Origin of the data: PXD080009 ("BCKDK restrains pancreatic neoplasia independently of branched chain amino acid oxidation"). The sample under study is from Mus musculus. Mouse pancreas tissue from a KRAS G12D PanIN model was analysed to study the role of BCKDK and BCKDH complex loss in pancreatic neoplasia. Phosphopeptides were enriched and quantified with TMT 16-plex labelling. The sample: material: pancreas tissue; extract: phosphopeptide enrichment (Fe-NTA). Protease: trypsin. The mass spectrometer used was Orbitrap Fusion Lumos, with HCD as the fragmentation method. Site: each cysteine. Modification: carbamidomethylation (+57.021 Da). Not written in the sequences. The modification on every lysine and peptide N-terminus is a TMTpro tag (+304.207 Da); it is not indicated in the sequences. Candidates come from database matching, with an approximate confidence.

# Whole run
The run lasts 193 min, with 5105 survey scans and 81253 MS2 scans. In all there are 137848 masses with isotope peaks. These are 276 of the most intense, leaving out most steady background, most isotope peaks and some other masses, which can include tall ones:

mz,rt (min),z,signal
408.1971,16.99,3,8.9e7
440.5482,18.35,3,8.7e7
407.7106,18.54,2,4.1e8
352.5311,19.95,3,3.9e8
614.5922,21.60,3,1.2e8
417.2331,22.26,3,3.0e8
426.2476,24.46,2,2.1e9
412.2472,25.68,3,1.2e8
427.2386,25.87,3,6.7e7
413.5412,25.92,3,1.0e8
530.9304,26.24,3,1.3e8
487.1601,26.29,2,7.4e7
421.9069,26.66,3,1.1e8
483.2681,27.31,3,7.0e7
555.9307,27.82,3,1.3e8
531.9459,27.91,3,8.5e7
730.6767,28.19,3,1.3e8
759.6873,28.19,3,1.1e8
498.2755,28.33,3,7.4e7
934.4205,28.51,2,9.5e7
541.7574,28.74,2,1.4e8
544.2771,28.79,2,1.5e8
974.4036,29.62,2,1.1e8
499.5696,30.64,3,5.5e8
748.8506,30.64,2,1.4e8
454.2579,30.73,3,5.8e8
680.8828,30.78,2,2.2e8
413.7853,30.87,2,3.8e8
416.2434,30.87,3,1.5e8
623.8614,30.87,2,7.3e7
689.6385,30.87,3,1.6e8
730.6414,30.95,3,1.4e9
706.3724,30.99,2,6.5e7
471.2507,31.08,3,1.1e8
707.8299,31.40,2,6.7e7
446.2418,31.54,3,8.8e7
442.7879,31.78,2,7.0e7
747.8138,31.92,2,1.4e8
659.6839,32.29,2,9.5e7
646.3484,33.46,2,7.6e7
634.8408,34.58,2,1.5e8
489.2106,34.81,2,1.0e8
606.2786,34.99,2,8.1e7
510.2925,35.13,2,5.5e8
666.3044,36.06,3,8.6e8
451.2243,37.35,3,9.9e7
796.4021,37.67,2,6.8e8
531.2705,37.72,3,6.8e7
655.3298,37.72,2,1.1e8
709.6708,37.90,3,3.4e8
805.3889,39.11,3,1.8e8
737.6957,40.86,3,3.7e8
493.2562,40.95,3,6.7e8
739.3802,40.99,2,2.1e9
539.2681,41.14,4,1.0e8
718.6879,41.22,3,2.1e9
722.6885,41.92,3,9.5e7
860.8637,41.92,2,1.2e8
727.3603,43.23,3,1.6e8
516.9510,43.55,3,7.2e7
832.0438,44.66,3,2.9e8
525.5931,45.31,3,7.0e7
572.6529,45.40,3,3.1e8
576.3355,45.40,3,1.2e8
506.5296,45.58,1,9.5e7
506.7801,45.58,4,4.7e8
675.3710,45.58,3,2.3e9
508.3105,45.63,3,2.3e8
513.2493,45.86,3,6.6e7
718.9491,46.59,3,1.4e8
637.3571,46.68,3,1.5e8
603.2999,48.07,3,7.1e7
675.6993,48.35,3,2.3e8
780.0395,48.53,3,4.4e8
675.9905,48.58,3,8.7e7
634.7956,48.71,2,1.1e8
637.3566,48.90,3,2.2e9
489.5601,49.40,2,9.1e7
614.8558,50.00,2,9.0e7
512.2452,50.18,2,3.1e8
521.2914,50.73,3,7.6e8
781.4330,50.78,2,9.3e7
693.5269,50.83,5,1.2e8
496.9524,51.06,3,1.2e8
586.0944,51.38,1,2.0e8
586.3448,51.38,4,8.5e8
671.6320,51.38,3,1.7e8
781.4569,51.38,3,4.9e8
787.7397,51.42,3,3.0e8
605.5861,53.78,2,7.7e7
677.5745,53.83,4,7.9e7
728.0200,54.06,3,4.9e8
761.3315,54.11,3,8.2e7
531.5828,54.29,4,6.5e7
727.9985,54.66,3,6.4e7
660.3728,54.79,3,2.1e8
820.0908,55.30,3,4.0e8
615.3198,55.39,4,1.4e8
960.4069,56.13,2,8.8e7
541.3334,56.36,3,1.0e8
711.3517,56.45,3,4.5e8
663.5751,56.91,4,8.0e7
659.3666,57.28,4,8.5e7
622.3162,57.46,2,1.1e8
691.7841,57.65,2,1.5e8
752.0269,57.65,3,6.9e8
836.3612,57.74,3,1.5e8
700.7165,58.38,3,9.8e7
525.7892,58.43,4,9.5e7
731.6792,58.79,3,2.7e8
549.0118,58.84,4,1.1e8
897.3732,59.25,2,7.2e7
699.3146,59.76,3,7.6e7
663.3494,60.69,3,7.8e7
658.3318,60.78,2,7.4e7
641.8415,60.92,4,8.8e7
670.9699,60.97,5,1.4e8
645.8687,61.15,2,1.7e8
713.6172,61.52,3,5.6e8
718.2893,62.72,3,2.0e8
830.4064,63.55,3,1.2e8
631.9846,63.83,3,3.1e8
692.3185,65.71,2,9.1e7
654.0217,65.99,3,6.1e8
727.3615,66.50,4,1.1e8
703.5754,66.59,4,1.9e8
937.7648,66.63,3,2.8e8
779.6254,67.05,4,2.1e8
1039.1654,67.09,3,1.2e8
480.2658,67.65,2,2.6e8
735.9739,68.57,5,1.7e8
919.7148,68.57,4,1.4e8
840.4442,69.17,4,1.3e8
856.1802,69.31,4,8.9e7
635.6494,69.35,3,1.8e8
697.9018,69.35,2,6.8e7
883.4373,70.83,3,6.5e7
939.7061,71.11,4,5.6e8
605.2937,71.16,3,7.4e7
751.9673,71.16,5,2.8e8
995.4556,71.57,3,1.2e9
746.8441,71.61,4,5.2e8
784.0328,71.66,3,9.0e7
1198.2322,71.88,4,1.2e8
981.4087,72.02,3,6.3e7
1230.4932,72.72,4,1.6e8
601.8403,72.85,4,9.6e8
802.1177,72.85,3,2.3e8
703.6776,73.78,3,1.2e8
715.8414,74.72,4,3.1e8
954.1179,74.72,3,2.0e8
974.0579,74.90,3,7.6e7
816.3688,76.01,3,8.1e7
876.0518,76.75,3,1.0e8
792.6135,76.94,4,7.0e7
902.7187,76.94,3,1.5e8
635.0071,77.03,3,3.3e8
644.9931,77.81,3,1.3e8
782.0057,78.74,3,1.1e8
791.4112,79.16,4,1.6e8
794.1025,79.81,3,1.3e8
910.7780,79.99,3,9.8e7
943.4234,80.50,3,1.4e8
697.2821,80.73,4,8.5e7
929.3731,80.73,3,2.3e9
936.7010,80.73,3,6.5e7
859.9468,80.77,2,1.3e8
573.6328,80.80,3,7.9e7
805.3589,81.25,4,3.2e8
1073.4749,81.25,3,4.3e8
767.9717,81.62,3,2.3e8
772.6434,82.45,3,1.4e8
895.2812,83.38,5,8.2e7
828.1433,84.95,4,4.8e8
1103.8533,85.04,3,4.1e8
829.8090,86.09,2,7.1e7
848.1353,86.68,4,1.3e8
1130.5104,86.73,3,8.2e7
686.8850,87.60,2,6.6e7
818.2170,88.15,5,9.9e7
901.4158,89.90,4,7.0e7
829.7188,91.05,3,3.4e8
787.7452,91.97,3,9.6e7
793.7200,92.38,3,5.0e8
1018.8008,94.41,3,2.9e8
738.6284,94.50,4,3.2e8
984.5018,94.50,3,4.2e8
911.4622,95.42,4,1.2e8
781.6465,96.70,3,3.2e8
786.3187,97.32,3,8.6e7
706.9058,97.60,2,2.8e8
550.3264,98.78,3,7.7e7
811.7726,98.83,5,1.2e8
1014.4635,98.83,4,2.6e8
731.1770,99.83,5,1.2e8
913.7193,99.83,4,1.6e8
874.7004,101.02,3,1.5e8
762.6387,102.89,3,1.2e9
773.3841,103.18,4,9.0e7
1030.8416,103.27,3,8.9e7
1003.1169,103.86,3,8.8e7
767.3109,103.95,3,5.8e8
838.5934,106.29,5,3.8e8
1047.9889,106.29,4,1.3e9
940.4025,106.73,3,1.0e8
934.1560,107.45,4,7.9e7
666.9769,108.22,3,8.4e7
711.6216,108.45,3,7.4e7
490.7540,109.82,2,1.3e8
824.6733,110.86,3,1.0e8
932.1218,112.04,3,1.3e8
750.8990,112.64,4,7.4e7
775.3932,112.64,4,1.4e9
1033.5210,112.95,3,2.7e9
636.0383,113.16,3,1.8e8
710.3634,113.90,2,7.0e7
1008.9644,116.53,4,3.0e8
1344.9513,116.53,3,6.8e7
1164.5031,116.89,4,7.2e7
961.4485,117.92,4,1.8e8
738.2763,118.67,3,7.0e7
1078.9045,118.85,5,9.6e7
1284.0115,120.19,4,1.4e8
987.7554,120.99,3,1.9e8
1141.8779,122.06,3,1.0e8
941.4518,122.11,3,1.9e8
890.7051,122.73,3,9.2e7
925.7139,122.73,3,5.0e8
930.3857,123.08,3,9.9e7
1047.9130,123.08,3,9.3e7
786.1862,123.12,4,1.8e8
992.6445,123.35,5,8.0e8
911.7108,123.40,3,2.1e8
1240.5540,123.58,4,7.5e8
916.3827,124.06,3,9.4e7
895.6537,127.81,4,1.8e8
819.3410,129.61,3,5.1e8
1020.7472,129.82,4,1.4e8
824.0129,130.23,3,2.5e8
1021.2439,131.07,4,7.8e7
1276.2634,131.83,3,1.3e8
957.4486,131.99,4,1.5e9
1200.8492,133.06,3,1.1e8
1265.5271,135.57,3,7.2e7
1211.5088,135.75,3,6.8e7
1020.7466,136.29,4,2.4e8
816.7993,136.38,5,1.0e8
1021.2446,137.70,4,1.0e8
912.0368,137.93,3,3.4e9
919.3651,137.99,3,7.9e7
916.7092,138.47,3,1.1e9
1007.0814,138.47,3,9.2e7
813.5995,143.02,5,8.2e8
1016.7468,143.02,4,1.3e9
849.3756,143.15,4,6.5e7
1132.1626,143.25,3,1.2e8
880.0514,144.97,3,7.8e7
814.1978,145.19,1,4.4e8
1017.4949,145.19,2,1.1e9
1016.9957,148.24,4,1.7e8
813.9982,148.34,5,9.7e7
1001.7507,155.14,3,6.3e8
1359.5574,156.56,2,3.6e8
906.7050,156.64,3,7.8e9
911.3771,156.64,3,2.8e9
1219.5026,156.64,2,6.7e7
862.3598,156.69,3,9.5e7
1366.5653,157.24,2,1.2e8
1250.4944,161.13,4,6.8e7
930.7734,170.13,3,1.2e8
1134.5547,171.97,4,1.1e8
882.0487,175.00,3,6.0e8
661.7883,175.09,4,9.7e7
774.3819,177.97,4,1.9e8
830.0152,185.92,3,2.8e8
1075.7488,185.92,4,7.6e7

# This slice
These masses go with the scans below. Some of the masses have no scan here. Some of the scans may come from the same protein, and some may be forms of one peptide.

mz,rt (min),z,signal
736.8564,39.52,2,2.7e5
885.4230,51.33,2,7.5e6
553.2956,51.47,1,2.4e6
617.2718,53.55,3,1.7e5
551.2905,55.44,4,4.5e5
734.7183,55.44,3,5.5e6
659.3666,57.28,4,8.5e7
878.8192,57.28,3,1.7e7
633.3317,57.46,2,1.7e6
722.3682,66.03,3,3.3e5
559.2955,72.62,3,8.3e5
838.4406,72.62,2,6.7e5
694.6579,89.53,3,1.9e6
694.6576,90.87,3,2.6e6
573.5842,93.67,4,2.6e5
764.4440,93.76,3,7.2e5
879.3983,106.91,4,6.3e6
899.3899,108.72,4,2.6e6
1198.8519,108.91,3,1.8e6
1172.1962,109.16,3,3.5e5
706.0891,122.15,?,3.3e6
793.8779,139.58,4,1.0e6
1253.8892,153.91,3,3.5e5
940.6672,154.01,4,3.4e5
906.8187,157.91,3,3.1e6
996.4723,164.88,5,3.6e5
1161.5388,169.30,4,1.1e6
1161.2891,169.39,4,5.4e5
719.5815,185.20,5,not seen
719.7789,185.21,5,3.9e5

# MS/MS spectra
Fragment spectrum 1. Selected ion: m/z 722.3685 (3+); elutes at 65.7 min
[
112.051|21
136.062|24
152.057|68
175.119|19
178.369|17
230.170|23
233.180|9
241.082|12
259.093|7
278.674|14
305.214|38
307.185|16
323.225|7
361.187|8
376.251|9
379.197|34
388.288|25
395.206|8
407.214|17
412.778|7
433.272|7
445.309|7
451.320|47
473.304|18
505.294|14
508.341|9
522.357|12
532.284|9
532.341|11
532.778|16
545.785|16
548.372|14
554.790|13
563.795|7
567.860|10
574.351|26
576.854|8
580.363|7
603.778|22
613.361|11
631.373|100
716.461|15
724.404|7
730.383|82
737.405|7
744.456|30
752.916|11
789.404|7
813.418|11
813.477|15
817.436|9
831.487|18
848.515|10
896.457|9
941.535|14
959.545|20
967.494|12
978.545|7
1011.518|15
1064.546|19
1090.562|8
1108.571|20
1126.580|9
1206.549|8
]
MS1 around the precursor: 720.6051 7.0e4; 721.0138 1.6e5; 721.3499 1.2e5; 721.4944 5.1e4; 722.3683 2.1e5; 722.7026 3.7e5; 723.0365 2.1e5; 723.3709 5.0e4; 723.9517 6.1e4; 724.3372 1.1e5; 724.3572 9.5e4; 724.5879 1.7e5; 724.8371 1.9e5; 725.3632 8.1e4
Assignment: PATGISQPPTT[Phospho]PTGQATR [95%]
Protein: La-related protein 1 (Larp1, Q6ZQ58)
Annotation: 175.119 y1; 305.214 cleaved tag; 407.214 y8-H3PO4++; 445.309 a2; 473.304 b2; 532.284 y5; 554.790 y11-H3PO4++; 574.351 b3; 603.778 y11++; 613.361 b4-H2O; 631.373 b4; 716.461 a5; 730.383 y7; 744.456 b5; 813.418 y8-H3PO4; 813.477 b6-H2O; 831.487 b6; 941.535 b7-H2O; 959.545 b7; 1011.518 y10-H3PO4; 1108.571 y11-H3PO4; 1206.549 y11

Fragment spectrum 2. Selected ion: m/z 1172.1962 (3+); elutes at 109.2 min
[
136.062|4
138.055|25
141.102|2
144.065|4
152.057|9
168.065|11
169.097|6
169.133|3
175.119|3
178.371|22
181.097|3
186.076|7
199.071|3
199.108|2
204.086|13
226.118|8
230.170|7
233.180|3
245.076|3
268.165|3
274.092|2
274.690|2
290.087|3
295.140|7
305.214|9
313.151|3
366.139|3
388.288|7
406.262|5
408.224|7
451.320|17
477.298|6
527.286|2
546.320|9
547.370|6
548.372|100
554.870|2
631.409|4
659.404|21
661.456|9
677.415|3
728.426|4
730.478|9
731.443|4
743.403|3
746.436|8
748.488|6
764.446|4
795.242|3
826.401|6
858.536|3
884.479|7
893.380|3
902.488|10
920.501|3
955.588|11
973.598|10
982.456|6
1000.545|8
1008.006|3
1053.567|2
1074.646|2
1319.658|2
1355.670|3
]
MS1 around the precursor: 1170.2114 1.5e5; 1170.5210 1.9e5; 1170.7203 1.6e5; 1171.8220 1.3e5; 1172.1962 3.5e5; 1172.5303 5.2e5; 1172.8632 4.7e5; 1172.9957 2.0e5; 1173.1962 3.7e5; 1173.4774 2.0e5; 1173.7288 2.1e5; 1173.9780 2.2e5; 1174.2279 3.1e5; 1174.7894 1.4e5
Assignment: TASISSS[Phospho]PS[Phospho]EGT[Phospho]PAVGSYGCTPQSLPK [25%]; TASISSS[Phospho]PS[Phospho]EGTPAVGS[Phospho]YGCTPQSLPK [15%]; TASISS[Phospho]SPS[Phospho]EGT[Phospho]PAVGSYGCTPQSLPK [10%]; TASISS[Phospho]SPS[Phospho]EGTPAVGS[Phospho]YGCTPQSLPK [5%]
Protein: La-related protein 1 (Larp1, Q6ZQ58), if the peptide is right
Annotation (top candidate): 141.102 internal-PA-CO; 169.097 internal-PA; 181.097 internal-TP-H2O; 199.108 internal-TP; 226.118 internal-PQ; 268.165 internal-PAV; 274.690 y2++; 295.140 internal-PQS-H2O; 305.214 cleaved tag; 313.151 internal-PQS; 406.262 b1; 451.320 y1; 477.298 b2; 546.320 b3-H2O; 548.372 y2; 659.404 b4-H2O; 661.456 y3; 677.415 b4; 730.478 y4-H2O; 746.436 b5-H2O; 748.488 y4; 764.446 b5; 858.536 y5-H2O; 920.501 b7-H3PO4; 955.588 y6-H2O; 973.598 y6; 1074.646 y7

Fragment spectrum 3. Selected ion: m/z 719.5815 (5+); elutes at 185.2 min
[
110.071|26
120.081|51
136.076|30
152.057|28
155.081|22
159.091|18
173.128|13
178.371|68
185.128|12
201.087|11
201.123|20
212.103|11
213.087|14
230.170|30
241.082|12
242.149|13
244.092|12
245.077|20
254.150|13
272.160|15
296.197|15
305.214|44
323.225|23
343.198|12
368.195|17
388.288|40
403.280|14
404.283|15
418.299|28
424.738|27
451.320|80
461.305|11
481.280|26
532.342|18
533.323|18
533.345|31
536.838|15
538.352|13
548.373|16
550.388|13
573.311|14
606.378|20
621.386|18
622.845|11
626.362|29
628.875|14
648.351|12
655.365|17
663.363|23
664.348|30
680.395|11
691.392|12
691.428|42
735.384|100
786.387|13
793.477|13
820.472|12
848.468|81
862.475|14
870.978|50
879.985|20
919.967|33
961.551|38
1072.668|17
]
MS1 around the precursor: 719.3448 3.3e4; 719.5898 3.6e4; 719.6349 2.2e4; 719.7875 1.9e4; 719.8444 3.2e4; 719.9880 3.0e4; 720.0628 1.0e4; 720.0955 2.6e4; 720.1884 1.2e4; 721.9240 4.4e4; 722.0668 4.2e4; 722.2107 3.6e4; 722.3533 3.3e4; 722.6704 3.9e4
Assignment: TEEAILIS[Phospho]LAALQPGLTQVGSRPAS[Phospho]PLSGPR [25%]; TEEAILISLAALQPGLTQVGS[Phospho]RPAS[Phospho]PLSGPR [15%]; TEEAILIS[Phospho]LAALQPGLTQVGS[Phospho]RPASPLSGPR [5%]; TEEAILIS[Phospho]LAALQPGLT[Phospho]QVGSRPASPLSGPR [5%]
Protein: 28S rRNA (uridine-N(3))-methyltransferase (Spout1, Q3UHX9), if the peptide is right
Annotation (top candidate): 254.150 internal-GLT-H2O; 272.160 internal-GLT; 305.214 cleaved tag; 343.198 internal-LTQ; 626.362 y6; 664.348 b3; 735.384 b4; 786.387 y15-H2O++; 820.472 a5; 848.468 b5; 879.985 y18-H3PO4++; 919.967 y18-H2O++; 961.551 b6

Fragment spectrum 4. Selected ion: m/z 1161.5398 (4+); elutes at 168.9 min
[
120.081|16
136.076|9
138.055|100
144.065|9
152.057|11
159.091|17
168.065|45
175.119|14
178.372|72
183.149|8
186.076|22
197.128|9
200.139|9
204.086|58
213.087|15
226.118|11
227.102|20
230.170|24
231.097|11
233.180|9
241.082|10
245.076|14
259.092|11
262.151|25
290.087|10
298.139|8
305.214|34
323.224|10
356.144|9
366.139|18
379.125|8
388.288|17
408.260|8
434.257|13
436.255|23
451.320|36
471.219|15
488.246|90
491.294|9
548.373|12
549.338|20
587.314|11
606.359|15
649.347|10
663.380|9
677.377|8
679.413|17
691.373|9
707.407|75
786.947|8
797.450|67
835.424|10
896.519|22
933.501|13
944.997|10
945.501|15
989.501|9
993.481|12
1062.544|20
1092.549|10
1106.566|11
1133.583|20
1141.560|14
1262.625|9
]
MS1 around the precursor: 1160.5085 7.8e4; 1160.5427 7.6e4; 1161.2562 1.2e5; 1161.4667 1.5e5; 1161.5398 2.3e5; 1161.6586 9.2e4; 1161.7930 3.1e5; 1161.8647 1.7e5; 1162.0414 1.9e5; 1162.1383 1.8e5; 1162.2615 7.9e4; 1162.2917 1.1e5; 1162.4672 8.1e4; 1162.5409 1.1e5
Assignment: MLGTPEEAES[Phospho]S[Phospho]EDEDGSWLLLSNDKEDVPLVPESR with an M+1 precursor [25%]; MLGTPEEAESS[Phospho]EDEDGS[Phospho]WLLLSNDKEDVPLVPESR with an M+1 precursor [25%]; MLGTPEEAES[Phospho]SEDEDGS[Phospho]WLLLSNDKEDVPLVPESR with an M+1 precursor [25%]
Protein: Rab-interacting lysosomal protein (Rilp, Q5ND29), if the peptide is right
Annotation (top candidate): 159.091 immonium W; 175.119 y1; 262.151 y2; 305.214 cleaved tag; 356.144 internal-PEE; 408.260 a1; 436.255 b1; 471.219 y4-NH3; 488.246 y4; 549.338 b2; 587.314 y5; 606.359 b3; 677.377 internal-DKE; 679.413 a4; 707.407 b4; 786.947 y11++; 797.450 y7; 896.519 y8; 933.501 b6; 944.997 y14++; 945.501 y14++ isotope; 1062.544 b7; 1133.583 b8; 1262.625 b9

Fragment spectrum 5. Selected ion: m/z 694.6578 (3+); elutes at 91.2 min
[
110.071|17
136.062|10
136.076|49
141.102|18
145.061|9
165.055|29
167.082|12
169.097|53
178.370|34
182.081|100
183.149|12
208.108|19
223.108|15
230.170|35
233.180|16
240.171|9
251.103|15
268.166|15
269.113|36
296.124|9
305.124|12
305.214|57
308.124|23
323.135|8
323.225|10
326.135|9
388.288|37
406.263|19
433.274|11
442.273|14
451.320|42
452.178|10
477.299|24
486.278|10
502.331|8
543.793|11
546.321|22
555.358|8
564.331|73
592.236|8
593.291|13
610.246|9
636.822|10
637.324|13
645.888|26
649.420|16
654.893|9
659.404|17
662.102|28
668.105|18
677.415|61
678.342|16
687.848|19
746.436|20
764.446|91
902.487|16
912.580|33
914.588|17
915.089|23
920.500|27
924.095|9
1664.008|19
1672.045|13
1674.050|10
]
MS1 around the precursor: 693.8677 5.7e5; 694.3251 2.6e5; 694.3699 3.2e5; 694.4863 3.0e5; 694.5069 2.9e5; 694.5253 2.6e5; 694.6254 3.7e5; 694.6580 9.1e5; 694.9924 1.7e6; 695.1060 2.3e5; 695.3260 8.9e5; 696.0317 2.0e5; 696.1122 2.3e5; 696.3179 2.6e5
Assignment: TASISSS[Phospho]PSEGTPAVGSY [70%]; TASISS[Phospho]SPSEGTPAVGSY [20%]
Protein: La-related protein 1 (Larp1, Q6ZQ58)
Annotation (top candidate): 136.076 immonium Y; 141.102 internal-PA-CO; 145.061 internal-GS; 169.097 internal-PA; 182.081 y1; 251.103 y2-H2O; 268.166 internal-PAV; 269.113 y2; 305.214 cleaved tag; 308.124 y3-H2O; 326.135 y3; 406.263 b1; 477.299 b2; 546.321 b3-H2O; 564.331 b3; 593.291 y6; 649.420 a4; 659.404 b4-H2O; 677.415 b4; 746.436 b5-H2O; 764.446 b5; 920.500 b7-H3PO4

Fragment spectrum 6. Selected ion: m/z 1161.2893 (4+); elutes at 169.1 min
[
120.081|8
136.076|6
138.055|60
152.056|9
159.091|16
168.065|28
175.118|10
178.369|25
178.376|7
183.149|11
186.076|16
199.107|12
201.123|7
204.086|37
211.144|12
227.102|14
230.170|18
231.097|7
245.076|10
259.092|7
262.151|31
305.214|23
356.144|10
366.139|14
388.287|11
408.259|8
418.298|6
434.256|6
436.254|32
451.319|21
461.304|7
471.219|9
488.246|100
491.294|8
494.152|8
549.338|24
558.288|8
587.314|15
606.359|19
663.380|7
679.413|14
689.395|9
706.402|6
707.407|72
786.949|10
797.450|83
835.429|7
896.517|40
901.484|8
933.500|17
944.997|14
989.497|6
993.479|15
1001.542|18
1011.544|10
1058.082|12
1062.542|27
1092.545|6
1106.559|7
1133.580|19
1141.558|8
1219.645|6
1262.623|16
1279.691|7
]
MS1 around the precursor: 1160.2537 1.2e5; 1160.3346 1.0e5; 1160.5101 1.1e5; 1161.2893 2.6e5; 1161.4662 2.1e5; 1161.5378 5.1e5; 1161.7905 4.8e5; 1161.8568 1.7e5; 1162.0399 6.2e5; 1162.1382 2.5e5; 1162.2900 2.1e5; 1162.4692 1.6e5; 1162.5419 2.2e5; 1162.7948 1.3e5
Assignment: MLGTPEEAES[Phospho]S[Phospho]EDEDGSWLLLSNDKEDVPLVPESR [75%]; MLGTPEEAESS[Phospho]EDEDGS[Phospho]WLLLSNDKEDVPLVPESR [15%]; MLGTPEEAES[Phospho]SEDEDGS[Phospho]WLLLSNDKEDVPLVPESR [10%]
Protein: Rab-interacting lysosomal protein (Rilp, Q5ND29)
Annotation (top candidate): 159.091 immonium W; 175.118 y1; 183.149 internal-PL-CO; 199.107 internal-TP; 201.123 internal-LS; 211.144 internal-PL; 227.102 internal-PE; 231.097 internal-EE-CO; 245.076 internal-ED; 259.092 internal-EE; 262.151 y2; 305.214 cleaved tag; 356.144 internal-PEE; 408.259 a1; 436.254 b1; 471.219 y4-NH3; 488.246 y4; 549.338 b2; 587.314 y5; 606.359 b3; 679.413 a4; 689.395 b4-H2O; 707.407 b4; 786.949 y11++; 797.450 y7; 896.517 y8; 901.484 y13++; 933.500 b6; 944.997 y14++; 1001.542 y15++; 1011.544 y9; 1058.082 y16++; 1062.542 b7; 1133.580 b8; 1262.623 b9; 1279.691 y20++

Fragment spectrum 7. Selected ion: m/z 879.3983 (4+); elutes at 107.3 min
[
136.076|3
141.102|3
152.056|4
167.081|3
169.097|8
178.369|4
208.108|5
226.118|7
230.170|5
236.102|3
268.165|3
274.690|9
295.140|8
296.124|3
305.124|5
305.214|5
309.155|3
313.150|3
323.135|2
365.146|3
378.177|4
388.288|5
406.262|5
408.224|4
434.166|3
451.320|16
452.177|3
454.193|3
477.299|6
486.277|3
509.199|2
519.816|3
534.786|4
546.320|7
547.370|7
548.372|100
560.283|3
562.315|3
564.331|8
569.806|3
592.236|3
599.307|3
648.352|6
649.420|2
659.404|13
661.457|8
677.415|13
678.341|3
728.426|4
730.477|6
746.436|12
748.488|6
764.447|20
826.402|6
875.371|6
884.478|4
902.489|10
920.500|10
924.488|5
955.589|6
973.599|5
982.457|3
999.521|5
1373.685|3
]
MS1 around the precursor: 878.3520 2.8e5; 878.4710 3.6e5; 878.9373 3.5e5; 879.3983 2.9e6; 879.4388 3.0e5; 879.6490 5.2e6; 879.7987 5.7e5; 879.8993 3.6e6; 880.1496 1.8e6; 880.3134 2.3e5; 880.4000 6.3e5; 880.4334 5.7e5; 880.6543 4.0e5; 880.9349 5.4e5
Assignment: TASISSS[Phospho]PSEGT[Phospho]PAVGSYGCT[Phospho]PQSLPK [30%]; TASISSS[Phospho]PSEGT[Phospho]PAVGS[Phospho]YGCTPQSLPK [20%]; TASISSS[Phospho]PS[Phospho]EGTPAVGSYGCT[Phospho]PQSLPK [15%]; TASISSS[Phospho]PS[Phospho]EGTPAVGS[Phospho]YGCTPQSLPK [10%]
Protein: La-related protein 1 (Larp1, Q6ZQ58), if the peptide is right
Annotation (top candidate): 136.076 immonium Y; 141.102 internal-PA-CO; 169.097 internal-PA; 226.118 internal-PQ; 268.165 internal-PAV; 274.690 y2++; 295.140 internal-PQS-H2O; 305.214 cleaved tag; 313.150 internal-PQS; 365.146 internal-GSYG; 406.262 b1; 451.320 y1; 477.299 b2; 546.320 b3-H2O; 548.372 y2; 564.331 b3; 649.420 a4; 659.404 b4-H2O; 661.457 y3; 677.415 b4; 730.477 y4-H2O; 746.436 b5-H2O; 748.488 y4; 764.447 b5; 920.500 b7-H3PO4; 924.488 y15-H3PO4++; 955.589 y6-H2O; 973.599 y6

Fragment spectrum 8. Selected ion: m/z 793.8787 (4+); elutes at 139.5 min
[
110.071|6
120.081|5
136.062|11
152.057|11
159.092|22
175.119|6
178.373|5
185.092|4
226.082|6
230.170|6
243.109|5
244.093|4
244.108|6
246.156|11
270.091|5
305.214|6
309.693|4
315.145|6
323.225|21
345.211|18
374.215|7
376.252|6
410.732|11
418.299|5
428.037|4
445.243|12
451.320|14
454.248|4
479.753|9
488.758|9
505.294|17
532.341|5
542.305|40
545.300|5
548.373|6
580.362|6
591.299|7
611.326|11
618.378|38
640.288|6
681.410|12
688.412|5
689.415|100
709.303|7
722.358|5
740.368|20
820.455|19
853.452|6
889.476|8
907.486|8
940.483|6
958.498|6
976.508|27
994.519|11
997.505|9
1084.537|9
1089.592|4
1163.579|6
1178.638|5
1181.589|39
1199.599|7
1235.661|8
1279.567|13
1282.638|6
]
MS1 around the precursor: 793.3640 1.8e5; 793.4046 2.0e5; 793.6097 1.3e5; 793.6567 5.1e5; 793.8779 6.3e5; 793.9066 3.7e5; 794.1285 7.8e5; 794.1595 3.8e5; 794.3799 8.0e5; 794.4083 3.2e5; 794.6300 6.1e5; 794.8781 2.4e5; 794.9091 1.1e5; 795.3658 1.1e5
Assignment: AELAMSSLAGWQNETPSGSLES[Phospho]PAQAR [99%]
Protein: Ankyrin 3, epithelial (Ank3, S4R2S8)
Annotation: 159.092 immonium W; 175.119 y1; 185.092 internal-PS; 226.082 internal-NE-H2O; 243.109 internal-QN; 244.093 internal-NE; 244.108 internal-GW; 246.156 y2; 305.214 cleaved tag; 315.145 internal-WQ; 374.215 y3; 376.252 b1; 505.294 b2; 542.305 y5; 591.299 y12-H3PO4++; 611.326 y6-H3PO4; 618.378 b3; 640.288 y12++; 689.415 b4; 709.303 y6; 740.368 y7-H3PO4; 820.455 b5; 853.452 y8-H3PO4; 889.476 b6-H2O; 907.486 b6; 940.483 y9-H3PO4; 976.508 b7-H2O; 994.519 b7; 997.505 y10-H3PO4; 1084.537 y11-H3PO4; 1089.592 b8-H2O; 1178.638 b9; 1181.589 y12-H3PO4; 1235.661 b10; 1279.567 y12; 1282.638 y13-H3PO4

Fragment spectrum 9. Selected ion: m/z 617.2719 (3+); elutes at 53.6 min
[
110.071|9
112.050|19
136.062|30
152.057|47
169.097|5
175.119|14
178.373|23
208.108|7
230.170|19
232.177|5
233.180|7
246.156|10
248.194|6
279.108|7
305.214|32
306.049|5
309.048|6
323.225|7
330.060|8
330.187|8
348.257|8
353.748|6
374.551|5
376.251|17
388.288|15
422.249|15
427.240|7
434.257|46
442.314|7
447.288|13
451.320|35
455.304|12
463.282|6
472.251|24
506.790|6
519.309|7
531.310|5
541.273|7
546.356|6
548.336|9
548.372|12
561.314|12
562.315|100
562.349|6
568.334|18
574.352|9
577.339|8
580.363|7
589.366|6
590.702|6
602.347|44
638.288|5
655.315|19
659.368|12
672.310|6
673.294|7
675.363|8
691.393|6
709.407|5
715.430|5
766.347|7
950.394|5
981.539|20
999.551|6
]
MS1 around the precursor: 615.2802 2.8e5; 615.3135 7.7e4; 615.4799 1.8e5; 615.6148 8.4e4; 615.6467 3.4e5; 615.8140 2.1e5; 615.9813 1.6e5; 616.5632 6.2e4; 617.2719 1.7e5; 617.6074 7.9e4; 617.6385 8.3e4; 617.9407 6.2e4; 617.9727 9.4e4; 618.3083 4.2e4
Assignment: EPAISS[Phospho]QNS[Phospho]PEAR [50%]; EPAIS[Phospho]SQNS[Phospho]PEAR [50%]
Protein: Transcription elongation factor A protein 1 (Tcea1, P10711)
Annotation (top candidate): 175.119 y1; 246.156 y2; 305.214 cleaved tag; 434.257 b1; 472.251 y4; 531.310 b2; 541.273 y5-H3PO4; 574.352 a3; 602.347 b3; 655.315 y6-H3PO4; 715.430 b4; 999.551 b7-H3PO4

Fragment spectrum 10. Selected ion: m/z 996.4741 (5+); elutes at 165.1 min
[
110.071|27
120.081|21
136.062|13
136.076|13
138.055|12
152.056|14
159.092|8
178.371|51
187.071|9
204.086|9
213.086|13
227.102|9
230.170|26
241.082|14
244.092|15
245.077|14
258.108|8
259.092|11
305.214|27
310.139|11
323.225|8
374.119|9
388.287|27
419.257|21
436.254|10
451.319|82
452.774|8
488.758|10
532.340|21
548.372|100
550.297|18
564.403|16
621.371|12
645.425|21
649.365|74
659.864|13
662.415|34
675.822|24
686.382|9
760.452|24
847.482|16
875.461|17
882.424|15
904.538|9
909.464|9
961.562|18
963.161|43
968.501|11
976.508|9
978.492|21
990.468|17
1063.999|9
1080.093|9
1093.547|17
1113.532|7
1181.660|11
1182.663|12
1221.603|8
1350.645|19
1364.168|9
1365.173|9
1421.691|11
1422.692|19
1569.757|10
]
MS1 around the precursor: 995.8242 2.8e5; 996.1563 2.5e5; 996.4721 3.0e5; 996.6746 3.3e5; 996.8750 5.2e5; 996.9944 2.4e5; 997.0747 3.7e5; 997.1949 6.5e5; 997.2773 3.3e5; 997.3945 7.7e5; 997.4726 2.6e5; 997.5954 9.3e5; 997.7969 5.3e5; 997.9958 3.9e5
Assignment: MNVPETMNEVLDMS[Phospho]DDEGEDAITGDTDKYLGPQDLK [80%]
Protein: Ankyrin 3, epithelial (Ank3, S4R2S8), if the peptide is right
Annotation: 136.076 immonium Y; 305.214 cleaved tag; 436.254 b1; 451.319 y1; 452.774 y5++; 550.297 b2; 564.403 y2; 621.371 a3; 649.365 b3; 875.461 b5; 904.538 y5; 961.562 y6; 976.508 b6; 1080.093 y14++; 1350.645 b9

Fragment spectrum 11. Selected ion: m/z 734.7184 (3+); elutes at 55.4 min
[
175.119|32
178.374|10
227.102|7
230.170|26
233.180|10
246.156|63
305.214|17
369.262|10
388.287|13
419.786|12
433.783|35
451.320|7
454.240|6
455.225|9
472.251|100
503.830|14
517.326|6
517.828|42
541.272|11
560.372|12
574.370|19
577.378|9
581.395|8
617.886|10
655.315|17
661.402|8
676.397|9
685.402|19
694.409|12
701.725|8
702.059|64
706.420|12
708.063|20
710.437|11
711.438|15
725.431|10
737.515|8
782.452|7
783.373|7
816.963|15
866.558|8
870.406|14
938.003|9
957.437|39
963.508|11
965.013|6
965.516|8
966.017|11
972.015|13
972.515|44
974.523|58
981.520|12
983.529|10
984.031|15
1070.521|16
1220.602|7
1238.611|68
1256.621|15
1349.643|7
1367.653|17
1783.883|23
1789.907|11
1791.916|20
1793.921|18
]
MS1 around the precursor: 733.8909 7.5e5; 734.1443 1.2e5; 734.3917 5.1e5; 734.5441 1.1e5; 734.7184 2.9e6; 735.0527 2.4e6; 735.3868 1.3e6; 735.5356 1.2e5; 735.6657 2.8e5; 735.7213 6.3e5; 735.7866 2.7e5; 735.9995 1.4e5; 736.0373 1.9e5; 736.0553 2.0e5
Assignment: KEPAISSQNS[Phospho]PEAR [99%]
Protein: Transcription elongation factor A protein 1 (Tcea1, P10711)
Annotation: 175.119 y1; 227.102 internal-EP; 246.156 y2; 305.214 cleaved tag; 369.262 b1++; 433.783 b2++; 454.240 y4-H2O; 455.225 y4-NH3; 472.251 y4; 517.828 b4++; 541.272 y5-H3PO4; 574.370 b5++; 617.886 b6++; 655.315 y6-H3PO4; 661.402 b7++; 702.059 precursor-H3PO4+++; 725.431 b8++; 737.515 b1; 782.452 b9++; 783.373 y7-H3PO4; 816.963 b10-H3PO4++; 866.558 b2; 870.406 y8-H3PO4; 957.437 y9-H3PO4; 1070.521 y10-H3PO4; 1238.611 y12-H3PO4; 1367.653 y13-H3PO4

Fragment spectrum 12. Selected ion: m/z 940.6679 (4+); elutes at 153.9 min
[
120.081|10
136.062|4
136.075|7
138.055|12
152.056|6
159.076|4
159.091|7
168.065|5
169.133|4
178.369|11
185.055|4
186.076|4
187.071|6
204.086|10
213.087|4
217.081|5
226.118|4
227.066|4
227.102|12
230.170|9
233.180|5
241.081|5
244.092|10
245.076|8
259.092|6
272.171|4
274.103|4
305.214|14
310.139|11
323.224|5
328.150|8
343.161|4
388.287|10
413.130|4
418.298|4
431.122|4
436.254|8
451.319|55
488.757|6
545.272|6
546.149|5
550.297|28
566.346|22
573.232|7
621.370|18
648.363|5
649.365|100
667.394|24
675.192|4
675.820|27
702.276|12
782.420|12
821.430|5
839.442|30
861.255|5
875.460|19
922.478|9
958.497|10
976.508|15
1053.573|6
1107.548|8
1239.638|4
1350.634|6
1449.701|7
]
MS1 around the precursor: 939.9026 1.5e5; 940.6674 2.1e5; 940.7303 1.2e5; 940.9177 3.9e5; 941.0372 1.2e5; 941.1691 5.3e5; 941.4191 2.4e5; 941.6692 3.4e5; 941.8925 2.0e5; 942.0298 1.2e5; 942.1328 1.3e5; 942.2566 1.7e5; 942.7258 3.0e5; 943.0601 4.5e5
Assignment: MNVPETMNEVLDMS[Phospho]DDEGEDAITGDTDK [95%]
Protein: Ankyrin 3, epithelial (Ank3, S4R2S8)
Annotation: 159.076 internal-TG; 187.071 internal-EG; 217.081 internal-DT; 227.066 internal-DE-H2O; 227.102 internal-PE; 244.092 internal-NE; 245.076 internal-DE; 274.103 internal-TGD; 305.214 cleaved tag; 310.139 internal-PET-H2O; 328.150 internal-PET; 343.161 internal-NEV; 436.254 b1; 451.319 y1; 550.297 b2; 566.346 y2; 573.232 internal-PETMN; 621.370 a3; 649.365 b3; 667.394 y3; 702.276 internal-PETMNE; 782.420 y4; 821.430 y5-H2O; 839.442 y5; 875.460 b5; 922.478 y6-H2O; 958.497 b6-H2O; 976.508 b6; 1053.573 y7; 1107.548 b7; 1239.638 y9; 1350.634 b9; 1449.701 b10

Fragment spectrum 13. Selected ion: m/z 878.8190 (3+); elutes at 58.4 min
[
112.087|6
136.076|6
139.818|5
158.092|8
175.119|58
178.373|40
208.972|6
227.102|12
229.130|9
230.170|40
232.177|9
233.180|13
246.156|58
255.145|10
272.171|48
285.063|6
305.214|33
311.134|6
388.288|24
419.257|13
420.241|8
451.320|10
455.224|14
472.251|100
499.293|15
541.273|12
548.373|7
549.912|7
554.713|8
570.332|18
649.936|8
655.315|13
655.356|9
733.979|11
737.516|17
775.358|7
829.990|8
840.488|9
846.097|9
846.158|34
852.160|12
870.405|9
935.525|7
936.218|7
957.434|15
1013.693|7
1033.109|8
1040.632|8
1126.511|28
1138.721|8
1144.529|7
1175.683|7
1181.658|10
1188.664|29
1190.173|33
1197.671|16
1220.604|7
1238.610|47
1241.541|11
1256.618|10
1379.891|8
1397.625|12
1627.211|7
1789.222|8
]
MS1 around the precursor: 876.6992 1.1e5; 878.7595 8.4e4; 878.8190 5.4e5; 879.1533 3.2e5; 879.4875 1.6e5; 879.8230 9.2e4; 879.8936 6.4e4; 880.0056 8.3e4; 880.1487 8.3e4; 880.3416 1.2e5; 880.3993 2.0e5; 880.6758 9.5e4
Relative to scan 11, this peptide measures about 432.30 Da heavier. The peaks in common include scan 11's b1, y1, y2 and y4. Moved by the same mass, divided by the ion's charge: that scan's b2++ to 649.936 (b3++ here), b4++ to 733.979 (b5++ here).
Assignment: KKEPAISSQNS[Phospho]PEAR [99%]
Protein: Transcription elongation factor A protein 1 (Tcea1, P10711)
Annotation: 112.087 immonium R-NH3; 158.092 y1-NH3; 175.119 y1; 227.102 internal-EP; 229.130 y2-NH3; 246.156 y2; 305.214 cleaved tag; 455.224 y4-NH3; 472.251 y4; 541.273 y5-H3PO4; 649.936 b3++; 655.315 y6-H3PO4; 733.979 b5++; 737.516 b1; 846.158 precursor-H3PO4+++; 870.405 y8-H3PO4; 957.434 y9-H3PO4; 1033.109 b11-H3PO4++; 1238.610 y12-H3PO4

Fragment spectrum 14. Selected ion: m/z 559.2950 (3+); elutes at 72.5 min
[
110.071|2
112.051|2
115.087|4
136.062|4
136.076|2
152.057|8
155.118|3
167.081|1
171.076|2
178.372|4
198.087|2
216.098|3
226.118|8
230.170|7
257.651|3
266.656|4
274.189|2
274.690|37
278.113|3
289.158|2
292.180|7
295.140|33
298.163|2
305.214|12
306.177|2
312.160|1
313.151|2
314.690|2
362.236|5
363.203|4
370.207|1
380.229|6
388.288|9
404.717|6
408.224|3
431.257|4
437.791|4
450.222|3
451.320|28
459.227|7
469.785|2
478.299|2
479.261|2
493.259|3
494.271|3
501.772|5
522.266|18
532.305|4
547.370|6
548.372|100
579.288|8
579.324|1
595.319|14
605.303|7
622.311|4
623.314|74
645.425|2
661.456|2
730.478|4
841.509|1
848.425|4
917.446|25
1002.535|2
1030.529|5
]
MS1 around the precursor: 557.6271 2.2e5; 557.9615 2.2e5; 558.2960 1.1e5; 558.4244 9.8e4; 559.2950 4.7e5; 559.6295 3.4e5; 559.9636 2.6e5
Assignment: GCTPQS[Phospho]LPK [99%]
Protein: La-related protein 1 (Larp1, Q6ZQ58)
Annotation: 226.118 internal-PQ; 274.690 y2++; 305.214 cleaved tag; 362.236 b1; 451.320 y1; 478.299 y6-H3PO4++; 494.271 a2; 522.266 b2; 548.372 y2; 595.319 a3; 605.303 b3-H2O; 623.314 b3; 661.456 y3; 730.478 y4-H3PO4; 848.425 b5; 917.446 b6-H3PO4; 1030.529 b7-H3PO4

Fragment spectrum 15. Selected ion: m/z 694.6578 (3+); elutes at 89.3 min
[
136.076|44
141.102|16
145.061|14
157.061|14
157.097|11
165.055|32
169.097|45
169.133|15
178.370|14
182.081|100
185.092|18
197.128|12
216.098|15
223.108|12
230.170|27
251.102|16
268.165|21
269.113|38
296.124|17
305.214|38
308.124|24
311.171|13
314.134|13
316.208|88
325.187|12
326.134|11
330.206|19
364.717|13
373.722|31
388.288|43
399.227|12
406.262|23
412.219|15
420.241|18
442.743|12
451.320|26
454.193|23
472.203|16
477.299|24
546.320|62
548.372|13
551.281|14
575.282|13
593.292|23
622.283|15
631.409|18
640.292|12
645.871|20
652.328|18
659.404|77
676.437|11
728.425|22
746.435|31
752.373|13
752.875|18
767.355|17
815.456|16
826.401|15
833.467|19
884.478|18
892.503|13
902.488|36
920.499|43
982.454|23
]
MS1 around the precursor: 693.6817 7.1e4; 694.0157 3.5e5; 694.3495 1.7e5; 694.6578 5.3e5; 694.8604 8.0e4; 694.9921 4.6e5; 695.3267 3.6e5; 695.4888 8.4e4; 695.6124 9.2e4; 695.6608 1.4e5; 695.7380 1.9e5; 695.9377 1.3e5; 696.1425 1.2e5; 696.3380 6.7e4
Assignment: TAS[Phospho]ISSSPSEGTPAVGSY [98%]
Protein: La-related protein 1 (Larp1, Q6ZQ58)
Annotation: 136.076 immonium Y; 182.081 y1; 251.102 y2-H2O; 268.165 internal-PAV; 269.113 y2; 296.124 internal-PSE-H2O; 305.214 cleaved tag; 308.124 y3-H2O; 314.134 internal-PSE; 325.187 internal-PAVG; 326.134 y3; 406.262 b1; 412.219 internal-PAVGS; 472.203 internal-PSEGT; 477.299 b2; 546.320 b3-H3PO4; 575.282 y6-H2O; 593.292 y6; 659.404 b4-H3PO4; 746.435 b5-H3PO4; 826.401 b5-H2O; 833.467 b6-H3PO4; 920.499 b7-H3PO4

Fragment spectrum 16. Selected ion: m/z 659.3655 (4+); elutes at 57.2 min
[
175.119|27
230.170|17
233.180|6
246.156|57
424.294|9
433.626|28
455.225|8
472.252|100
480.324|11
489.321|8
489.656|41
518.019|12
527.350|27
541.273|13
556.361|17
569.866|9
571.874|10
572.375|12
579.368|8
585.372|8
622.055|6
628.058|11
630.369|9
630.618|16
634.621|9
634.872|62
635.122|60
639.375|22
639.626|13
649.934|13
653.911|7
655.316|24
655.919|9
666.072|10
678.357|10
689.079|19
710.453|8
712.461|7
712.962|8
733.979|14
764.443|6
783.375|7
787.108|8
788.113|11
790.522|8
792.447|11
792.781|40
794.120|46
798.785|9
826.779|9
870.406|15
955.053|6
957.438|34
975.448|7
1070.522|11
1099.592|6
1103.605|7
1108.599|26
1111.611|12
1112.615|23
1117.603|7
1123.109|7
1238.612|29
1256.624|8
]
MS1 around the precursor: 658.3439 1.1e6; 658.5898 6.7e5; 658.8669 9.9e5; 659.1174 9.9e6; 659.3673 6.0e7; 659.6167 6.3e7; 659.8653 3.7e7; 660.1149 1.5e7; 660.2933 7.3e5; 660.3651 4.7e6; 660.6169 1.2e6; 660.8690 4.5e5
The same neutral mass as scan 13, at another charge. Recurring here: that scan's b3++, b5++, y1, y2 and y4.
Assignment: KKEPAISSQNS[Phospho]PEAR [99%]
Protein: Transcription elongation factor A protein 1 (Tcea1, P10711)
Annotation: 175.119 y1; 246.156 y2; 433.626 b3+++; 455.225 y4-NH3; 472.252 y4; 489.656 b5+++; 527.350 b6+++; 541.273 y5-H3PO4; 556.361 b7+++; 585.372 b8+++; 628.058 b9+++; 634.872 precursor-H3PO4++++; 635.122 precursor-H3PO4++++ isotope; 649.934 b3++; 655.316 y6-H3PO4; 666.072 b10+++; 733.979 b5++; 783.375 y7-H3PO4; 790.522 b6++; 870.406 y8-H3PO4; 957.438 y9-H3PO4; 1070.522 y10-H3PO4; 1238.612 y12-H3PO4

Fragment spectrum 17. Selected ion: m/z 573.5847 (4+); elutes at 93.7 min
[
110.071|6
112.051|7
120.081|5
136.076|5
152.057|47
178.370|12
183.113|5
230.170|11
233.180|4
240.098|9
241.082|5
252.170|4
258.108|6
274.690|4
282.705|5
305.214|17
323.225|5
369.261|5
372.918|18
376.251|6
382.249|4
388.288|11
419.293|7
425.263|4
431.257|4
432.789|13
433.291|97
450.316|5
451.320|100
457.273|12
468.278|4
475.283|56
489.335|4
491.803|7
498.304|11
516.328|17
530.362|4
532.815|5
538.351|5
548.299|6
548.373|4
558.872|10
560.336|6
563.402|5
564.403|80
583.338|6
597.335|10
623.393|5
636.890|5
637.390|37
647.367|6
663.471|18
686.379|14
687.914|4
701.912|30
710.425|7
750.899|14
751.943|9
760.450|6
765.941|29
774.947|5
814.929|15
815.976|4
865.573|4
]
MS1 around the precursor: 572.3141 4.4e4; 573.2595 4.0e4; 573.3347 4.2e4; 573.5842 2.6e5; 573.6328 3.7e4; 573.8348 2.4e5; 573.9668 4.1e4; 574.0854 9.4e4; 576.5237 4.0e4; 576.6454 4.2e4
Assignment: QKPS[Phospho]LEEQVIK [99%]
Protein: Kinectin (Ktn1, Q61595)
Annotation: 240.098 internal-EQ-H2O; 258.108 internal-EQ; 282.705 y2++; 305.214 cleaved tag; 433.291 b2++; 451.320 y1; 516.328 b4-H3PO4++; 530.362 internal-KP; 564.403 y2; 637.390 b6-H3PO4++; 663.471 y3; 686.379 b6++; 701.912 b7-H3PO4++; 750.899 b7++; 765.941 b8-H3PO4++; 814.929 b8++; 865.573 b2

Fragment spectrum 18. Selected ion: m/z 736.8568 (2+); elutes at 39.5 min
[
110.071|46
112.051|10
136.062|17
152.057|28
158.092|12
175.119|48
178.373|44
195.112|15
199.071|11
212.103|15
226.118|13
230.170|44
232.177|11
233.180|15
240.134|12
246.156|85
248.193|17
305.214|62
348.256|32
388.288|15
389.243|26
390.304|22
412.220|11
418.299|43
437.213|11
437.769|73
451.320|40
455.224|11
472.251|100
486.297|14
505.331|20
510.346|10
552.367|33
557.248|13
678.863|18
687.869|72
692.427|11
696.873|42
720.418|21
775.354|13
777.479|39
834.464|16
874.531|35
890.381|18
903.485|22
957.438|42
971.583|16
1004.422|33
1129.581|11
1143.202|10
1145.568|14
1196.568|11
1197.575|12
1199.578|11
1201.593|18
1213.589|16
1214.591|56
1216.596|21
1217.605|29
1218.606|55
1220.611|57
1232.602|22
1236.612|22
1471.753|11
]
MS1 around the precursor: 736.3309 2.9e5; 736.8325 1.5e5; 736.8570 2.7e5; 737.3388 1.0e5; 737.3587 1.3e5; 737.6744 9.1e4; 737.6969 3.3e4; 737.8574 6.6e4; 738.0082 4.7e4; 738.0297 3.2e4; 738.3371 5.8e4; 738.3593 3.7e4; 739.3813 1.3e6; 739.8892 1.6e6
Relative to scan 11, this peptide measures about 729.43 Da lighter. Shared peaks include that scan's y1, y2 and y4.
Assignment: ISSQNS[Phospho]PEAR [99%]
Protein: Transcription elongation factor A protein 1 (Tcea1, P10711)
Annotation: 158.092 y1-NH3; 175.119 y1; 246.156 y2; 305.214 cleaved tag; 390.304 a1; 418.299 b1; 455.224 y4-NH3; 472.251 y4; 505.331 b2; 687.869 precursor-H3PO4++; 692.427 a4; 720.418 b4; 834.464 b5; 903.485 b6-H3PO4; 957.438 y9-H3PO4; 1129.581 b8-H3PO4

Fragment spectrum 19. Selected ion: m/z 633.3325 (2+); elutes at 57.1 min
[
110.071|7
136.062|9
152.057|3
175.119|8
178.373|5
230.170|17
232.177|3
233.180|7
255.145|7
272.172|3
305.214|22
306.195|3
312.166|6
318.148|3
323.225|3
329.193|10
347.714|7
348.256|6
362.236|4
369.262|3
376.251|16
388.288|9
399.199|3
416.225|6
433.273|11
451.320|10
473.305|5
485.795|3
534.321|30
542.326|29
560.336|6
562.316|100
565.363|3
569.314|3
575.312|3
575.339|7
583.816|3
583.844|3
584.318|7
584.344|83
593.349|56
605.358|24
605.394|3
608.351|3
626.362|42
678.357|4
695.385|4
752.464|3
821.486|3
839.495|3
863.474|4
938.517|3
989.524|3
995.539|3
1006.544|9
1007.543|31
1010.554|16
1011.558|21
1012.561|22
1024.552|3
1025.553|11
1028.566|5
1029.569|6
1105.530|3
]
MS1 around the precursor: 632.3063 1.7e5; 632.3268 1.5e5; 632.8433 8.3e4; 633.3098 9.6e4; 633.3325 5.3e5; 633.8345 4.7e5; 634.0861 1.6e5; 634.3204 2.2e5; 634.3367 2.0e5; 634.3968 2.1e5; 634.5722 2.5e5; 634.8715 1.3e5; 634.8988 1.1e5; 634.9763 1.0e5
Assignment: PAS[Phospho]PLSGPR [99%]
Protein: 28S rRNA (uridine-N(3))-methyltransferase (Spout1, Q3UHX9)
Annotation: 175.119 y1; 255.145 y2-NH3; 272.172 y2; 305.214 cleaved tag; 312.166 y3-NH3; 329.193 y3; 399.199 y4-NH3; 416.225 y4; 473.305 b2; 542.326 b3-H3PO4; 584.344 precursor-H3PO4++; 608.351 y6-H2O; 626.362 y6; 695.385 y7-H3PO4; 752.464 b5-H3PO4; 839.495 b6-H3PO4

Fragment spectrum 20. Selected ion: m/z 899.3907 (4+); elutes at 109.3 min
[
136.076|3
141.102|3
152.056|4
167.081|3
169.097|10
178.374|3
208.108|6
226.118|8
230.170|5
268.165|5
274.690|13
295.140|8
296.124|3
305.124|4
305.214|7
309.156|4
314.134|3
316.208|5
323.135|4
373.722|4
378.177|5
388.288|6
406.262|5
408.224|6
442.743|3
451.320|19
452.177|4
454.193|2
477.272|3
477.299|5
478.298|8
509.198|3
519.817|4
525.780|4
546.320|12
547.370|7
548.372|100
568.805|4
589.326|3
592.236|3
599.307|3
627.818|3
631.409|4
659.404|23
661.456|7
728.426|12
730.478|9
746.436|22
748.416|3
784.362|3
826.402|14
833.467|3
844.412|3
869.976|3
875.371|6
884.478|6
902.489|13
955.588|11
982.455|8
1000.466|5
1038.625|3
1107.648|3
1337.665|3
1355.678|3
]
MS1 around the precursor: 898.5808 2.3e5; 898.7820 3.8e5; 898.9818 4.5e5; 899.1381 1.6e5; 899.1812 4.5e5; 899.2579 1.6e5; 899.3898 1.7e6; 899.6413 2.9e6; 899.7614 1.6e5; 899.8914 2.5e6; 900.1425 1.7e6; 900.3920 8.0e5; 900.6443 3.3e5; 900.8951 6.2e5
Compared with scan 14, this peptide measures about 1918.67 Da heavier. The peaks in common include that scan's y1, y2, y2++ and y3.
Assignment: TASIS[Phospho]SS[Phospho]PSEGTPAVGSYGCT[Phospho]PQS[Phospho]LPK [65%]; TASIS[Phospho]SS[Phospho]PSEGT[Phospho]PAVGSYGCTPQS[Phospho]LPK [10%]
Protein: La-related protein 1 (Larp1, Q6ZQ58), if the peptide is right
Annotation (top candidate): 136.076 immonium Y; 141.102 internal-PA-CO; 169.097 internal-PA; 226.118 internal-PQ; 268.165 internal-PAV; 274.690 y2++; 296.124 internal-PSE-H2O; 305.214 cleaved tag; 314.134 internal-PSE; 406.262 b1; 451.320 y1; 477.299 b2; 478.298 y6-H3PO4++; 546.320 b3-H2O; 548.372 y2; 568.805 y7-H3PO4++; 659.404 b4-H2O; 661.456 y3; 730.478 y4-H3PO4; 746.436 b5-H3PO4; 826.402 b5-H2O; 833.467 b6-H3PO4; 844.412 b5; 955.588 y6-H3PO4; 1000.466 b7-H3PO4

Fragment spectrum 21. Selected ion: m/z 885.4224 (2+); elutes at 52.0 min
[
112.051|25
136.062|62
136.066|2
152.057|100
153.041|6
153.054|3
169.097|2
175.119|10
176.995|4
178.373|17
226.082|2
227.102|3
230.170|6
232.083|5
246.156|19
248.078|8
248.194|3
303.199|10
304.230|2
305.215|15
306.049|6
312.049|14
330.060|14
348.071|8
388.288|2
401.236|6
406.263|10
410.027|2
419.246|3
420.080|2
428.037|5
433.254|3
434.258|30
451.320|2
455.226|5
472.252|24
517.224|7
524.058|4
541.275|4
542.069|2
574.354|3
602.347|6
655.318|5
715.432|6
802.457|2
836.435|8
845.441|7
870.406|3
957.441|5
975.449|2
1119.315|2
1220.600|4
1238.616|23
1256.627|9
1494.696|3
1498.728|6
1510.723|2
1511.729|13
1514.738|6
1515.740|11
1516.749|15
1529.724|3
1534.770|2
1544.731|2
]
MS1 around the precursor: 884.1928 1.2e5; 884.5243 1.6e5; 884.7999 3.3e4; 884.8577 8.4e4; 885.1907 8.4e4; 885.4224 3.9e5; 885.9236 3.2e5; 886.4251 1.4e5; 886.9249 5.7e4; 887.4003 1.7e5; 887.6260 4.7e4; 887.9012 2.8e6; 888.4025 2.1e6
Against scan 18, the neutral mass is about 297.13 Da heavier. Recurring here: that scan's y1, y2 and y4. Moved by the same mass: that scan's b1 to 715.432 (b4 here), b2 to 802.457 (b5 here).
Assignment: EPAISSQNS[Phospho]PEAR [98%]
Protein: Transcription elongation factor A protein 1 (Tcea1, P10711)
Annotation: 175.119 y1; 246.156 y2; 305.215 cleaved tag; 406.263 a1; 434.258 b1; 455.226 y4-NH3; 472.252 y4; 541.275 y5-H3PO4; 574.354 a3; 602.347 b3; 655.318 y6-H3PO4; 715.432 b4; 802.457 b5; 836.435 precursor-H3PO4++; 870.406 y8-H3PO4; 957.441 y9-H3PO4; 1238.616 y12-H3PO4

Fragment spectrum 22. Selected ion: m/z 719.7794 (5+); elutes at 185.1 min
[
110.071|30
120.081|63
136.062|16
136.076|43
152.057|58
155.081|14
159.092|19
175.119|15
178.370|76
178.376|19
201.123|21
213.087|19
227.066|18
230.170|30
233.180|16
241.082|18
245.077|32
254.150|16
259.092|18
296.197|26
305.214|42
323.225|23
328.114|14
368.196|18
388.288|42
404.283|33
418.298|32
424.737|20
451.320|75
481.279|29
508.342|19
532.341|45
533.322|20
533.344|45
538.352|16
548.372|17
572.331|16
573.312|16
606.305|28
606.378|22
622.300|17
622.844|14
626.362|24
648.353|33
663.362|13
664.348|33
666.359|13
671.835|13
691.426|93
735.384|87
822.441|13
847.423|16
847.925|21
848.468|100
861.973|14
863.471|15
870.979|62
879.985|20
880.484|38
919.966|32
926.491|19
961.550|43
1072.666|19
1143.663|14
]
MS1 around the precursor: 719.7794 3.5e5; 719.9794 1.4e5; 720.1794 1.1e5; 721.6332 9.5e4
Assignment: TEEAILISLAALQPGLTQVGS[Phospho]RPAS[Phospho]PLSGPR with an M+1 precursor [75%]; TEEAILIS[Phospho]LAALQPGLTQVGSRPAS[Phospho]PLSGPR with an M+1 precursor [15%]
Protein: 28S rRNA (uridine-N(3))-methyltransferase (Spout1, Q3UHX9)
Annotation (top candidate): 175.119 y1; 305.214 cleaved tag; 622.300 y12-H3PO4++; 626.362 y6; 664.348 b3; 671.835 y13-H3PO4++; 735.384 b4; 848.468 b5; 863.471 y9-H3PO4; 919.966 y18-H3PO4++; 961.550 b6; 1143.663 b8-H2O

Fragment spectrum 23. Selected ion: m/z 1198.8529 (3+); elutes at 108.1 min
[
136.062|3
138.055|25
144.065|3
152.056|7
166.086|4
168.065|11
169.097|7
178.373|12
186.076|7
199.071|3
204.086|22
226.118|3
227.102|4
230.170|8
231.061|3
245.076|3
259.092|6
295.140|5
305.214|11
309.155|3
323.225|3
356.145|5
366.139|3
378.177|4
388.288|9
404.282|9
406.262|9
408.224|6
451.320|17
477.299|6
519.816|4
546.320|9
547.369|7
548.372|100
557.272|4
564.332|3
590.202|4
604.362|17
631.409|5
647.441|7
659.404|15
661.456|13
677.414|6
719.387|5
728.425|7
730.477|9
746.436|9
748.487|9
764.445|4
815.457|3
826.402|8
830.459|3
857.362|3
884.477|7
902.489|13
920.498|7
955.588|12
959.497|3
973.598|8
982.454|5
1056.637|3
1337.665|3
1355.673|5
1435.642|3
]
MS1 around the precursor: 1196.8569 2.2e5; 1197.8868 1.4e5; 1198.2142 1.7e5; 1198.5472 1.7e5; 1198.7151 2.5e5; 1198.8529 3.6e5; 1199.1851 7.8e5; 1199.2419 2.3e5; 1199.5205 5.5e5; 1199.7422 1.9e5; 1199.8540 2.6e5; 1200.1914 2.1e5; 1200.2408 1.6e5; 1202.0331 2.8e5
Assignment: TASISSS[Phospho]PSEGT[Phospho]PAVGS[Phospho]YGCT[Phospho]PQSLPK [30%]; TASISSS[Phospho]PS[Phospho]EGT[Phospho]PAVGSYGCT[Phospho]PQSLPK [30%]; TASISSS[Phospho]PS[Phospho]EGTPAVGS[Phospho]YGCT[Phospho]PQSLPK [15%]
Protein: La-related protein 1 (Larp1, Q6ZQ58), if the peptide is right
Annotation (top candidate): 169.097 internal-PA; 226.118 internal-PQ; 305.214 cleaved tag; 406.262 b1; 451.320 y1; 477.299 b2; 546.320 b3-H2O; 548.372 y2; 564.332 b3; 659.404 b4-H2O; 661.456 y3; 677.414 b4; 730.477 y4-H2O; 746.436 b5-H2O; 748.487 y4; 764.445 b5; 920.498 b7-H3PO4; 955.588 y6-H2O; 973.598 y6; 1056.637 y7-H3PO4

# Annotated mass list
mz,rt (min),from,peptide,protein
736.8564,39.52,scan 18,ISSQNS[Phospho]PEAR,Tcea1
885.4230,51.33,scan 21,EPAISSQNS[Phospho]PEAR,Tcea1
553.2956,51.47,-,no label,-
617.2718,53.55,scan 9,EPAISS[Phospho]QNS[Phospho]PEAR (site uncertain),Tcea1
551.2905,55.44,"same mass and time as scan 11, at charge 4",KEPAISSQNS[Phospho]PEAR,Tcea1
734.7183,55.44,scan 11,KEPAISSQNS[Phospho]PEAR,Tcea1
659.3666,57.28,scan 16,KKEPAISSQNS[Phospho]PEAR,Tcea1
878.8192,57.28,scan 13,KKEPAISSQNS[Phospho]PEAR,Tcea1
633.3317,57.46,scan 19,PAS[Phospho]PLSGPR,Spout1
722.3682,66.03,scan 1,PATGISQPPTT[Phospho]PTGQATR,Larp1
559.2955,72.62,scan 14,GCTPQS[Phospho]LPK,Larp1
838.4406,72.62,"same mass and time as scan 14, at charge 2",GCTPQS[Phospho]LPK,Larp1
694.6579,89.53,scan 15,TAS[Phospho]ISSSPSEGTPAVGSY,Larp1
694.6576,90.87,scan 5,TASISSS[Phospho]PSEGTPAVGSY (site uncertain),Larp1
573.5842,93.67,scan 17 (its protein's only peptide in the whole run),QKPS[Phospho]LEEQVIK,Ktn1 (rests on one peptide)
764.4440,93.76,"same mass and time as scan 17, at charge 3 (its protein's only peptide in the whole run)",QKPS[Phospho]LEEQVIK,Ktn1 (rests on one peptide)
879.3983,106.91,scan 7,TASISSS[Phospho]PSEGT[Phospho]PAVGSYGCT[Phospho]PQSLPK (only a guess),"Larp1, if the peptide is right"
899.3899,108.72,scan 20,TASIS[Phospho]SS[Phospho]PSEGTPAVGSYGCT[Phospho]PQS[Phospho]LPK (uncertain),"Larp1, if the peptide is right"
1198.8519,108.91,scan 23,TASISSS[Phospho]PSEGT[Phospho]PAVGS[Phospho]YGCT[Phospho]PQSLPK (only a guess),"Larp1, if the peptide is right"
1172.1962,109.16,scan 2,TASISSS[Phospho]PS[Phospho]EGT[Phospho]PAVGSYGCTPQSLPK (only a guess),"Larp1, if the peptide is right"
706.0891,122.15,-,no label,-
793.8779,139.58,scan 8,AELAMSSLAGWQNETPSGSLES[Phospho]PAQAR,Ank3
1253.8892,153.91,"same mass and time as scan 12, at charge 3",MNVPETMNEVLDMS[Phospho]DDEGEDAITGDTDK,Ank3
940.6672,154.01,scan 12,MNVPETMNEVLDMS[Phospho]DDEGEDAITGDTDK,Ank3
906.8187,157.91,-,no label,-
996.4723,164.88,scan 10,MNVPETMNEVLDMS[Phospho]DDEGEDAITGDTDKYLGPQDLK (uncertain),"Ank3, if the peptide is right"
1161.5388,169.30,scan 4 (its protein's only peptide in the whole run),MLGTPEEAES[Phospho]S[Phospho]EDEDGSWLLLSNDKEDVPLVPESR with an M+1 precursor (only a guess),"Rilp, if the peptide is right (rests on one peptide)"
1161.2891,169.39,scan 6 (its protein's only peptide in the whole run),MLGTPEEAES[Phospho]S[Phospho]EDEDGSWLLLSNDKEDVPLVPESR (site uncertain),Rilp (rests on one peptide)
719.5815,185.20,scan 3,TEEAILIS[Phospho]LAALQPGLTQVGSRPAS[Phospho]PLSGPR (only a guess),"Spout1, if the peptide is right"
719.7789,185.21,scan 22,TEEAILISLAALQPGLTQVGS[Phospho]RPAS[Phospho]PLSGPR with an M+1 precursor (site uncertain),Spout1

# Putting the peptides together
- Scans 1, 5, 14 and 15: 3 peptides of La-related protein 1 (Larp1, Q6ZQ58). These scans cover residues 822-848 and 1038-1055 of its 1072 residues. Scans 2, 7, 20 and 23 may belong here too.
- Scans 8 and 12: 2 peptides of Ankyrin 3, epithelial (Ank3, S4R2S8). These scans cover residues 817-844 and 1722-1748 of its 1985 residues. Scan 10 may belong here too.
- Scans 9, 11, 13, 16, 18 and 21: 4 peptides of Transcription elongation factor A protein 1 (Tcea1, P10711). These scans cover residues 90-104 of its 301 residues.
- Scans 19 and 22: 2 peptides of 28S rRNA (uridine-N(3))-methyltransferase (Spout1, Q3UHX9). These scans cover residues 354-384 of its 385 residues. Scan 3 may belong here too.